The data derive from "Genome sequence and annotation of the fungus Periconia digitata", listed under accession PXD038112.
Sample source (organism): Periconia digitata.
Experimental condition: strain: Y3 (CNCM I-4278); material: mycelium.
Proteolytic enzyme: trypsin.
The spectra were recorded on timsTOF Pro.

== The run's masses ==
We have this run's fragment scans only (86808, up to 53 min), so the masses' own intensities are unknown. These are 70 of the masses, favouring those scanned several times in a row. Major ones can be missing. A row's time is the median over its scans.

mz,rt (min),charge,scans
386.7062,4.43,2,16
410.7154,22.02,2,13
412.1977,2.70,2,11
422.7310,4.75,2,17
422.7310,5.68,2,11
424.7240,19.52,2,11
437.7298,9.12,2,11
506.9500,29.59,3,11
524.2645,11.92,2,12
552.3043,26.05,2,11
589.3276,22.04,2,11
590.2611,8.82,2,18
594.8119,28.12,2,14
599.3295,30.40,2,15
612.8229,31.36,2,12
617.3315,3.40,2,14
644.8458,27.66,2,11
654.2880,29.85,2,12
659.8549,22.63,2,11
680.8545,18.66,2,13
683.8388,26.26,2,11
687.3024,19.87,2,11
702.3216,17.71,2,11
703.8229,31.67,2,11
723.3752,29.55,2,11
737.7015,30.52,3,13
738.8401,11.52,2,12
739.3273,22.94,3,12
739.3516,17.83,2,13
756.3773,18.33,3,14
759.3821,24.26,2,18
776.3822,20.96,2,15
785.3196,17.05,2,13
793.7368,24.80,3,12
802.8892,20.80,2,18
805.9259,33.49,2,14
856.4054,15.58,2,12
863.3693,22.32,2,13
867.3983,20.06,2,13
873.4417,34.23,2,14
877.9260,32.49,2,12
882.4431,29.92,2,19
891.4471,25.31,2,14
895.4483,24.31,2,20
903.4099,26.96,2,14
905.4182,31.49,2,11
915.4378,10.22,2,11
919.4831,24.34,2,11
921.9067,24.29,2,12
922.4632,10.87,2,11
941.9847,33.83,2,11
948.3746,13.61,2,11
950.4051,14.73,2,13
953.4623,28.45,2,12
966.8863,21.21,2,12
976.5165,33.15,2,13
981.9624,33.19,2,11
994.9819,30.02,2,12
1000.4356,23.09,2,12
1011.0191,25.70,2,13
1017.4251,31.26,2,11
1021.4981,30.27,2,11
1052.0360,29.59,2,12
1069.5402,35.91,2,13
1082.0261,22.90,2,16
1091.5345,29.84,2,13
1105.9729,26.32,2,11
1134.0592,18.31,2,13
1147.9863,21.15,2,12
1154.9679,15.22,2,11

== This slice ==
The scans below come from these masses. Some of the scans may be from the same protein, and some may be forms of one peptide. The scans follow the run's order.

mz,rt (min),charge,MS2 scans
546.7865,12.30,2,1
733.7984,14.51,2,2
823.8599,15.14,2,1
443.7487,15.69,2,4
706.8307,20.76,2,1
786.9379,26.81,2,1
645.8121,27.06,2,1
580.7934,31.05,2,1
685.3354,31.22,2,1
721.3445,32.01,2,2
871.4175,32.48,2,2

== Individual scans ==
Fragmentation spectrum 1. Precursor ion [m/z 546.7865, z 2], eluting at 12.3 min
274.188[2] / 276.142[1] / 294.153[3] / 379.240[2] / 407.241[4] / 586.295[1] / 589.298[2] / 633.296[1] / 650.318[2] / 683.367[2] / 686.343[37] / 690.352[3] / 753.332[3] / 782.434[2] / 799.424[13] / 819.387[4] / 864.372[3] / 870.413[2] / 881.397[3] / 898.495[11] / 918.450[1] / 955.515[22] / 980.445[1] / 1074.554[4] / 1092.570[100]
Fragment annotation:
* 274.188 = y2 +VR
* 589.298 = y5 +ADE
* 686.343 = y6 +P
* 799.424 = y7 +I
* 898.495 = y8 +V
* 955.515 = y9 +G
* 294.153 = b3 +HGV
* 407.241 = b4 +I
* 690.352 = b7 +PAD
* 819.387 = b8 +E
* 918.450 = b9 +V
* 276.142 = b3-H2O
* 379.240 = a4
* 1092.570 = prec
Proposed sequence: HGVIPADEVR
Probability: 99%
Source protein: Mediator of RNA polymerase II transcription subunit 11 (MED11, A0A9W4UP38)

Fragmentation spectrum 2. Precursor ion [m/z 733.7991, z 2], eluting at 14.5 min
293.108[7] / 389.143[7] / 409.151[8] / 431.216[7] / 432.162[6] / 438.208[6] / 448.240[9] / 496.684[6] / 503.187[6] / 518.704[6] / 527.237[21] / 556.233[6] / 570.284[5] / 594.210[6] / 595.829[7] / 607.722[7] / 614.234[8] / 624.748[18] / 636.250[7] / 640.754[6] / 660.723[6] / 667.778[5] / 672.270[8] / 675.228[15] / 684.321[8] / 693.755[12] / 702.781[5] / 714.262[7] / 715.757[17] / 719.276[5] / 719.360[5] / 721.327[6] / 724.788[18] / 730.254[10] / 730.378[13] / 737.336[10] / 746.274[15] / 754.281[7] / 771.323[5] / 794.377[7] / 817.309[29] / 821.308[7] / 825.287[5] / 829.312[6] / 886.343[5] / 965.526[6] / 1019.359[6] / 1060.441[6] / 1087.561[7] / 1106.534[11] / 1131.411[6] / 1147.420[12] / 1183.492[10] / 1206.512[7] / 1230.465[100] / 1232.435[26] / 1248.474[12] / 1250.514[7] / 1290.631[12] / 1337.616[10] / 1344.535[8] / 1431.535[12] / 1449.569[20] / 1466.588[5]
Fragment annotation:
* 448.240 = y4
* 721.327 = y7 +ASD
* 1206.512 = y12
* 389.143 = b3 +MEQ
* 503.187 = b4 +N
* 675.228 = b6 +GD
* 746.274 = b7 +A
* 817.309 = b8 +A
* 1019.359 = b10 +SD
* 1147.420 = b11 +Q
* 1248.474 = b12 +T
* 431.216 = y4-NH3
* 1060.441 = y11-H2O
* 886.343 = b9-H2O
* 1230.465 = b12-H2O
* 1344.535 = b13-NH3
* 724.788 = prec-H2O^2
* 1466.588 = prec
Proposed sequence: MEQNGDAASDQTLS
Probability: 99%
Source protein: Cleavage and polyadenylation specificity factor subunit 5 (PDIGIT_LOCUS2685, A0A9W4XF71)

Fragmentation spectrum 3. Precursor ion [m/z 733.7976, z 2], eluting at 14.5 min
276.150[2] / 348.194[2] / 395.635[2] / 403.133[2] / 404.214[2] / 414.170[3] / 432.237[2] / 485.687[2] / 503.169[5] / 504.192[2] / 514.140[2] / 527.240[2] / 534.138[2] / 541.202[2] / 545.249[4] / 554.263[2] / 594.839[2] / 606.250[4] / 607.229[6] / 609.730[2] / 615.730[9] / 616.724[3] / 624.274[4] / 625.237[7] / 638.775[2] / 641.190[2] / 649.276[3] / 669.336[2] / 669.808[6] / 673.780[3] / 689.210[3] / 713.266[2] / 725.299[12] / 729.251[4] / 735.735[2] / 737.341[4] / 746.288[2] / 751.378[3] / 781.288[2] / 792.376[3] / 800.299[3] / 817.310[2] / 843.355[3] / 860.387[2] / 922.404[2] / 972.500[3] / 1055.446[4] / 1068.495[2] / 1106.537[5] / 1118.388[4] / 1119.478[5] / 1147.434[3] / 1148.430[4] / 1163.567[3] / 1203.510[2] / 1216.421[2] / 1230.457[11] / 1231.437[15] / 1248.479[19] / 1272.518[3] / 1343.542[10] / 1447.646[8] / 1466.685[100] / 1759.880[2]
The same precursor as scan 2 and at about the same time. Recurring here: scan 2's b7, b8, b11 and b12.
Fragment annotation:
* 792.376 = y8
* 746.288 = b7
* 817.310 = b8 +A
* 1147.434 = b11 +SDQ
* 1248.479 = b12 +T
* 545.249 = y5-H2O
* 729.251 = b7-NH3
* 800.299 = b8-NH3
* 1230.457 = b12-H2O
* 1343.542 = b13-H2O
* 725.299 = prec-NH3^2
Proposed sequence: MEQNGDAASDQTLS
Probability: 90%
Source protein: Cleavage and polyadenylation specificity factor subunit 5 (PDIGIT_LOCUS2685, A0A9W4XF71)

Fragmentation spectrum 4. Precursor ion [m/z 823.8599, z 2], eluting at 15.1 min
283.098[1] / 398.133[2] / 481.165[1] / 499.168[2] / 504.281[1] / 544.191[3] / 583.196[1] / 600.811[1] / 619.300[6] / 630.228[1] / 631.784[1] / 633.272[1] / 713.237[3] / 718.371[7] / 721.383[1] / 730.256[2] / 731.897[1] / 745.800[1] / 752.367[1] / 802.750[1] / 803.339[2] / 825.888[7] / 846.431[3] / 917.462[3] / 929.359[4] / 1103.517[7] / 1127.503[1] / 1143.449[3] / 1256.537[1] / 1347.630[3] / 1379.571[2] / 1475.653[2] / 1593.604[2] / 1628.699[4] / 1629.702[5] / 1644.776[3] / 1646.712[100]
Fragment annotation:
* 504.281 = y4
* 619.300 = y5 +D
* 718.371 = y6 +V
* 846.431 = y7 +Q
* 917.462 = y8 +A
* 1103.517 = y10 +GE
* 1475.653 = y13 +QDE
* 544.191 = b5
* 730.256 = b7 +GE
* 929.359 = b9 +AQ
* 1143.449 = b11 +VD
* 1256.537 = b12 +I
* 283.098 = b3-NH3
* 398.133 = b4-NH3
* 583.196 = b6-H2O
* 713.237 = b7-NH3
* 1646.712 = prec
Proposed sequence: NGQDEGEAQVDIESR
Probability: 99%
Source protein: arginine--tRNA ligase (PDIGIT_LOCUS14865, A0A9W4UTA4)

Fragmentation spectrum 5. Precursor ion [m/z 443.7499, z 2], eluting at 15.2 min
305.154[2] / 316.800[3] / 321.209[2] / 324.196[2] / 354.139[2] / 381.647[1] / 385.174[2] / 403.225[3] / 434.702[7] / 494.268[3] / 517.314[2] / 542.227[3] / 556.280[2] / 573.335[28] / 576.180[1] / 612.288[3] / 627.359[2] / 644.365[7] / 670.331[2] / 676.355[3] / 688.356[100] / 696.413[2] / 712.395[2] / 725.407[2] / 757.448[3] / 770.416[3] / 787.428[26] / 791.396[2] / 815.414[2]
Fragment annotation:
* 403.225 = y3 +VER
* 573.335 = y5 +GL
* 688.356 = y6 +D
* 787.428 = y7 +V
* 712.395 = b7
* 770.416 = y7-NH3
Proposed sequence: VVDGLVER
Probability: 99%
Source protein: Mediator of RNA polymerase II transcription subunit 11 (MED11, A0A9W4UP38)

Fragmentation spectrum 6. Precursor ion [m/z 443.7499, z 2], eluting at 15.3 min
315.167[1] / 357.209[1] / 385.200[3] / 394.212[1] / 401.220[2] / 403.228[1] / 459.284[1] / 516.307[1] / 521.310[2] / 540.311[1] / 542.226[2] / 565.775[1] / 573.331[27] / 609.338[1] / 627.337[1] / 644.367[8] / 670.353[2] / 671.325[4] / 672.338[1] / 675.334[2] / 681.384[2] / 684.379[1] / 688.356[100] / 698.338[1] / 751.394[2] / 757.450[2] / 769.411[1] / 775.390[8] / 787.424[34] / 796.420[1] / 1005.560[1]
Same precursor as scan 5 and at about the same time. Shared peaks include scan 5's y3, y5, y6 and y7.
Fragment annotation:
* 403.228 = y3 +VER
* 516.307 = y4 +L
* 573.331 = y5 +G
* 688.356 = y6 +D
* 787.424 = y7 +V
* 394.212 = y7^2
* 670.353 = y6-H2O
* 671.325 = y6-NH3
* 769.411 = y7-H2O
Proposed sequence: VVDGLVER
Probability: 99%
Source protein: Mediator of RNA polymerase II transcription subunit 11 (MED11, A0A9W4UP38)

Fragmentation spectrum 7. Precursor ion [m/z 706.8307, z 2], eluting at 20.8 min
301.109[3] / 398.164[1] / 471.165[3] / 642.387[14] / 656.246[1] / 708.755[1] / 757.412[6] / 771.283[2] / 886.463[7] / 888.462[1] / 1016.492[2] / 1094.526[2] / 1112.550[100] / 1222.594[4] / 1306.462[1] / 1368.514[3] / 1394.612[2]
Fragment annotation:
* 642.387 = y6
* 757.412 = y7 +D
* 886.463 = y8 +E
* 1112.550 = y10 +PE
* 301.109 = b3 +DGQ
* 398.164 = b4 +P
* 656.246 = b6 +EE
* 1094.526 = y10-H2O
* 1222.594 = y11-H2O
* 471.165 = int. PEED
Proposed sequence: DGQPEEDPSVLAR
Probability: 90%
Source protein: Cleavage and polyadenylation specificity factor subunit 5 (PDIGIT_LOCUS2685, A0A9W4XF71)

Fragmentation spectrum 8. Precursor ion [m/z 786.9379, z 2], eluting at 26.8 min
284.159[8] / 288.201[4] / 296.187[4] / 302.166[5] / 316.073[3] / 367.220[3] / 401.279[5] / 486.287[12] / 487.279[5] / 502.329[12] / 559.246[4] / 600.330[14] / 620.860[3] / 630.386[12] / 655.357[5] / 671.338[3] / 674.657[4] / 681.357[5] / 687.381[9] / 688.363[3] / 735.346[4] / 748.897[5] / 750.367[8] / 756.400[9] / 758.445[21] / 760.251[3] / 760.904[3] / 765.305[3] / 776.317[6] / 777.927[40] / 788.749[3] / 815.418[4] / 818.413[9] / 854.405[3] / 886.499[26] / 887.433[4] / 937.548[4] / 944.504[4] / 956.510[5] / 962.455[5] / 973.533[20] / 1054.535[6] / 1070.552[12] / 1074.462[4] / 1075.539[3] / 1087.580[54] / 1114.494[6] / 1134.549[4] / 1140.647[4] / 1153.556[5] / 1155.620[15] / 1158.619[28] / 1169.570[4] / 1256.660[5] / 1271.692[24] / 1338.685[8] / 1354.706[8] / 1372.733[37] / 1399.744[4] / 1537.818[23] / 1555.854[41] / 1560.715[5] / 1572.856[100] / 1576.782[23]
Fragment annotation:
* 288.201 = y2 +LR
* 401.279 = y3 +L
* 502.329 = y4 +T
* 630.386 = y5 +Q
* 758.445 = y6 +Q
* 886.499 = y7 +Q
* 973.533 = y8 +S
* 1087.580 = y9 +N
* 1158.619 = y10 +A
* 1271.692 = y11 +L
* 1372.733 = y12 +T
* 302.166 = b3 +SLT
* 486.287 = b5 +LA
* 600.330 = b6 +N
* 815.418 = b8 +SQ
* 956.510 = y8-NH3
* 1070.552 = y9-NH3
* 284.159 = b3-H2O
* 777.927 = prec-H2O^2
* 1572.856 = prec
Proposed sequence: SLTLANSQQQTLLR
Probability: 99%
Source protein: NGG1p interacting factor 3 (PDIGIT_LOCUS7685, A0A9W4UH53)

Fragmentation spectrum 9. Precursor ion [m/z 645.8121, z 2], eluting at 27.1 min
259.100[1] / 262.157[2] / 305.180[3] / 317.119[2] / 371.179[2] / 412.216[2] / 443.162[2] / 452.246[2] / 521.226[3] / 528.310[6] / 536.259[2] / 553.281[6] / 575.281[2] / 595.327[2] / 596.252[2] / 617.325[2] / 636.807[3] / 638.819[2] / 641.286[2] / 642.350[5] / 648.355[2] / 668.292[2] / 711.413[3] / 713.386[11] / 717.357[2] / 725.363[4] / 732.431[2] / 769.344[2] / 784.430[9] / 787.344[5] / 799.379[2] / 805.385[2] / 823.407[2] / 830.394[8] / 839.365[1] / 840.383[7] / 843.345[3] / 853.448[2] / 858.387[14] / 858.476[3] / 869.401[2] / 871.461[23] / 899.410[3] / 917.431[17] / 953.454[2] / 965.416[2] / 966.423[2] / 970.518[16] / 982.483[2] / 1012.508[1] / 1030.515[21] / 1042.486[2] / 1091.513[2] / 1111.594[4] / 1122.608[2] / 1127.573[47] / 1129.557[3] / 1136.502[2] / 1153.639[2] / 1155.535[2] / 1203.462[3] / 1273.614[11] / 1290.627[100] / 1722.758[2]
Fragment annotation:
* 305.180 = y3 +GTK
* 452.246 = y4 +F
* 830.394 = y7 +NYT
* 917.431 = y8 +S
* 1030.515 = y9 +L
* 1127.573 = y10 +P
* 575.281 = b5
* 536.259 = y5-NH3
* 899.410 = y8-H2O
* 1012.508 = y9-H2O
* 636.807 = prec-H2O^2
* 1290.627 = prec
* 412.216 = int. PLSN
Proposed sequence: YPLSNYTFGTK
Probability: 99%
Source protein: Cleavage and polyadenylation specificity factor subunit 5 (PDIGIT_LOCUS2685, A0A9W4XF71)

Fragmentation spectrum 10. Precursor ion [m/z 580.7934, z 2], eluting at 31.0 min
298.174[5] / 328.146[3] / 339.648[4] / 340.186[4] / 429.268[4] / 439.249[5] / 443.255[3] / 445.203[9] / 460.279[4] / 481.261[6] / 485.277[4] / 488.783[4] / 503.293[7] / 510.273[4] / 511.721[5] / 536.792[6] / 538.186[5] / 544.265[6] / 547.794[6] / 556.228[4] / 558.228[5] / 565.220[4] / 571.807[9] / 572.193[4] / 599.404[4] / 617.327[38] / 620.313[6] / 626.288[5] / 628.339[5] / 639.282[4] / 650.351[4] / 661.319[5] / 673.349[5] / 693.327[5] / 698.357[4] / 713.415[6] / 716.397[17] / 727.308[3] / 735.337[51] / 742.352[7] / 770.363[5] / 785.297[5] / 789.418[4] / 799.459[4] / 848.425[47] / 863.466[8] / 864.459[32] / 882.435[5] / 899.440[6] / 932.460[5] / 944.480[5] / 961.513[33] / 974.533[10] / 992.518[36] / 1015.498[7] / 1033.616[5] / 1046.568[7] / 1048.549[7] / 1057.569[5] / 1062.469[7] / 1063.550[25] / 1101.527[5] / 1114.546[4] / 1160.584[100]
Fragment annotation:
* 617.327 = y5
* 716.397 = y6 +V
* 863.466 = y7 +F
* 992.518 = y8 +E
* 1063.550 = y9 +A
* 445.203 = b4
* 544.265 = b5 +V
* 770.363 = b7 +PE
* 571.807 = prec-H2O^2
* 340.186 = int. PEL
* 439.249 = int. VPEL
Proposed sequence: PAEFVPELMK
Probability: 90%
Source protein: arginine--tRNA ligase (PDIGIT_LOCUS14865, A0A9W4UTA4)

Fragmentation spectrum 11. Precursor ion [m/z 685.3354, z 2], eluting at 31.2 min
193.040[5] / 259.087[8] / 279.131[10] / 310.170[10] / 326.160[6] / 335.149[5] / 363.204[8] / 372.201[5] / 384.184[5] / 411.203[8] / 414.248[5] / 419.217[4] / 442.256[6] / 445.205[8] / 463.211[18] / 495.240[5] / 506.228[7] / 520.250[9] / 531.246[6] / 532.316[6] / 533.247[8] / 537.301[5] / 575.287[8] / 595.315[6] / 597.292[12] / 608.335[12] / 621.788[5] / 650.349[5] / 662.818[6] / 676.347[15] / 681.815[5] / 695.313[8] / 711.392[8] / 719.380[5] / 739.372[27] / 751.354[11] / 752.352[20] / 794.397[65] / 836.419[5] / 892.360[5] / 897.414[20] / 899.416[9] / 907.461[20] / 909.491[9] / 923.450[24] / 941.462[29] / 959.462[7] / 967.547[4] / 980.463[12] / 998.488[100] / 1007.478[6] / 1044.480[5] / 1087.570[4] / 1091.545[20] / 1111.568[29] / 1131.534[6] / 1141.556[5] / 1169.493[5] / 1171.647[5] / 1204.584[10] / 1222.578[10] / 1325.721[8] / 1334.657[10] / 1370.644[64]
Fragment annotation:
* 310.170 = y2 +YK
* 537.301 = y4 +LN
* 608.335 = y5 +A
* 794.397 = y7 +DA
* 941.462 = y8 +F
* 998.488 = y9 +G
* 1111.568 = y10 +L
* 259.087 = b2 +EE
* 923.450 = y8-H2O
* 980.463 = y9-H2O
Proposed sequence: EELGFDAALNYK
Probability: 99%
Source protein: Enoyl reductase (ER) domain-containing protein (PDIGIT_LOCUS5122, A0A9W4XHG6)

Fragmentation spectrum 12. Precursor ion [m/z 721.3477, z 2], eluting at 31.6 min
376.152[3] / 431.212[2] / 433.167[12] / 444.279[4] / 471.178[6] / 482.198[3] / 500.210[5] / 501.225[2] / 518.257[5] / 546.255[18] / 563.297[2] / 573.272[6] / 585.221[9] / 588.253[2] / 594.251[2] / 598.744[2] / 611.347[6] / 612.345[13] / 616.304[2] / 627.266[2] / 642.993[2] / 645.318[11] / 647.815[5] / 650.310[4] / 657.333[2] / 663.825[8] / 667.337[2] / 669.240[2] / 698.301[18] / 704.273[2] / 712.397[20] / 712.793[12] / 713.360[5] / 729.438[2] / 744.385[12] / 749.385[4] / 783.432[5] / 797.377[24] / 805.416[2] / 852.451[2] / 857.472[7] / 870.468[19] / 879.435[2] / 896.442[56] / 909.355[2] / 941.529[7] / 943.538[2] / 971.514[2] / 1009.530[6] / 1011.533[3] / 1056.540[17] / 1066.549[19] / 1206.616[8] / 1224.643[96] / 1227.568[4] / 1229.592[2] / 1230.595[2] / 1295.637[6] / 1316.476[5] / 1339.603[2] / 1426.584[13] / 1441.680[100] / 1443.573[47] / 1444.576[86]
Fragment annotation:
* 471.178 = y4
* 585.221 = y5 +N
* 698.301 = y6 +L
* 797.377 = y7 +V
* 896.442 = y8 +V
* 1009.530 = y9 +I
* 1066.549 = y10 +G
* 1229.592 = y11 +Y
* 663.825 = y12^2 +P
* 376.152 = b3 +DPY
* 433.167 = b4 +G
* 546.255 = b5 +I
* 645.318 = b6 +V
* 744.385 = b7 +V
* 857.472 = b8 +L
* 971.514 = b9 +N
* 647.815 = b12^2 +HDA
* 879.435 = y8-NH3
* 518.257 = a5
* 1441.680 = prec
* 1230.595 = y11 isotope
Proposed sequence: DPYGIVVLNHDAE
Probability: 99%
Source protein: NGG1p interacting factor 3 (PDIGIT_LOCUS7685, A0A9W4UH53)
Probably co-isolated: AFPAWSATPPIER (2+), giving y5 611.347, y6 712.397, y7 783.432, y9 1056.540

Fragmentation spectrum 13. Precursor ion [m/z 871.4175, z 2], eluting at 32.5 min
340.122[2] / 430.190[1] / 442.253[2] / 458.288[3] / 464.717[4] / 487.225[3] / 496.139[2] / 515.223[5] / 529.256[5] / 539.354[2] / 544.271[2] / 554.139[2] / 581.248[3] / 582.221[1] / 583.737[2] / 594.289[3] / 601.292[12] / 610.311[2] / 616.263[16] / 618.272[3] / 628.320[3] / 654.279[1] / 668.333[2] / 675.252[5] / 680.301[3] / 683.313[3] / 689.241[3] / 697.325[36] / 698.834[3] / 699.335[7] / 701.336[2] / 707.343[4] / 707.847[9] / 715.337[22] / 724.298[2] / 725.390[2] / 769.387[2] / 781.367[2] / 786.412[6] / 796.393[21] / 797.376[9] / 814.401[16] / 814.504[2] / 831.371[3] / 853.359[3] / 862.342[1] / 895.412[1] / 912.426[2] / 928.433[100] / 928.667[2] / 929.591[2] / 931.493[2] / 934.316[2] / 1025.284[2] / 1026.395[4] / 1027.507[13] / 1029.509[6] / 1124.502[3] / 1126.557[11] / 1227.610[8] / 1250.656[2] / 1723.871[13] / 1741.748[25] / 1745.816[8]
Fragment annotation:
* 601.292 = y5
* 831.371 = y7 +ET
* 928.433 = y8 +P
* 464.717 = y8^2
* 1027.507 = y9 +V
* 1126.557 = y10 +V
* 1227.610 = y11 +T
* 707.343 = y12^2 +W
* 515.223 = b4
* 616.263 = b5 +T
* 715.337 = b6 +V
* 814.401 = b7 +V
* 698.834 = y12-NH3^2
* 697.325 = b6-H2O
* 796.393 = b7-H2O
* 797.376 = b7-NH3
* 1124.502 = b10-NH3
* 487.225 = a4
* 786.412 = a7
Proposed sequence: DNVWTVVPETPEEAR
Probability: 99%
Source protein: Peptidase S54 rhomboid domain-containing protein (PDIGIT_LOCUS11604, A0A9W4ULQ0)

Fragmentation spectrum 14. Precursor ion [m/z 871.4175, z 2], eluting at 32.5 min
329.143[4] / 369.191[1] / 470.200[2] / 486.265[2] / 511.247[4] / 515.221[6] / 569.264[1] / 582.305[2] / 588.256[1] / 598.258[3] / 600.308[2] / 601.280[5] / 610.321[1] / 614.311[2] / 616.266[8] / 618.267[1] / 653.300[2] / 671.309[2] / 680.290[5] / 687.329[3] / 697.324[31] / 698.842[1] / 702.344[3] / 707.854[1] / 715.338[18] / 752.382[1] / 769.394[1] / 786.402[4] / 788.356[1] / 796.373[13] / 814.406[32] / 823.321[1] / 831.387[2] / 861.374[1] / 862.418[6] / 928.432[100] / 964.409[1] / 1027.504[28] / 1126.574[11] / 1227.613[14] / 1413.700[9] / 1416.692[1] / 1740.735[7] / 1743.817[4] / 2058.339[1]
The same precursor as scan 13 and at about the same time. Shared peaks include that scan's b5, b6, b7, y7, y8, y9, y10 and y11.
Fragment annotation:
* 702.344 = y6
* 831.387 = y7 +E
* 928.432 = y8 +P
* 1027.504 = y9 +V
* 1126.574 = y10 +V
* 1227.613 = y11 +T
* 614.311 = y11^2
* 1413.700 = y12 +W
* 329.143 = b3 +DNV
* 515.221 = b4 +W
* 616.266 = b5 +T
* 715.338 = b6 +V
* 814.406 = b7 +V
* 698.842 = y12-NH3^2
* 598.258 = b5-H2O
* 697.324 = b6-H2O
* 862.418 = prec-H2O^2
Proposed sequence: DNVWTVVPETPEEAR
Probability: 99%
Source protein: Peptidase S54 rhomboid domain-containing protein (PDIGIT_LOCUS11604, A0A9W4ULQ0)

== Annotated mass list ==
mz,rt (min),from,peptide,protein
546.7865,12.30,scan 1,HGVIPADEVR,MED11
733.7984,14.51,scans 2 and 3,MEQNGDAASDQTLS,Cleavage and polyadenylation specificity factor subunit 5 (A0A9W4XF71)
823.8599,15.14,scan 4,NGQDEGEAQVDIESR,arginine--tRNA ligase (A0A9W4UTA4)
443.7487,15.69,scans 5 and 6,VVDGLVER,MED11
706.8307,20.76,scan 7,DGQPEEDPSVLAR,Cleavage and polyadenylation specificity factor subunit 5 (A0A9W4XF71)
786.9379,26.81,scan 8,SLTLANSQQQTLLR,NGG1p interacting factor 3 (A0A9W4UH53)
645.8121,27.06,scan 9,YPLSNYTFGTK,Cleavage and polyadenylation specificity factor subunit 5 (A0A9W4XF71)
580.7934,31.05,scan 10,PAEFVPELMK,arginine--tRNA ligase (A0A9W4UTA4)
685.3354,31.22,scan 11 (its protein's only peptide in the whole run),EELGFDAALNYK,Enoyl reductase (ER) domain-containing protein (A0A9W4XHG6) (rests on one peptide)
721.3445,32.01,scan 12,DPYGIVVLNHDAE,NGG1p interacting factor 3 (A0A9W4UH53)
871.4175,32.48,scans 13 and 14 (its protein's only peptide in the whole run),DNVWTVVPETPEEAR,Peptidase S54 rhomboid domain-containing protein (A0A9W4ULQ0) (rests on one peptide)

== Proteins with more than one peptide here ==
- Scans 1, 5 and 6: 2 peptides of Mediator of RNA polymerase II transcription subunit 11 (MED11, A0A9W4UP38). These scans cover residues 101-110 and 188-195 of its 212 residues.
- Scans 2, 3, 7 and 9: 3 peptides of Cleavage and polyadenylation specificity factor subunit 5 (PDIGIT_LOCUS2685, A0A9W4XF71). These scans cover residues 32-55 and 258-271 of its 271 residues.
- Scans 4 and 10: 2 peptides of arginine--tRNA ligase (PDIGIT_LOCUS14865, A0A9W4UTA4). These scans cover residues 85-94 and 261-275 of its 664 residues.
- Scans 8 and 12: 2 peptides of NGG1p interacting factor 3 (PDIGIT_LOCUS7685, A0A9W4UH53). These scans cover residues 98-111 and 373-385 of its 385 residues.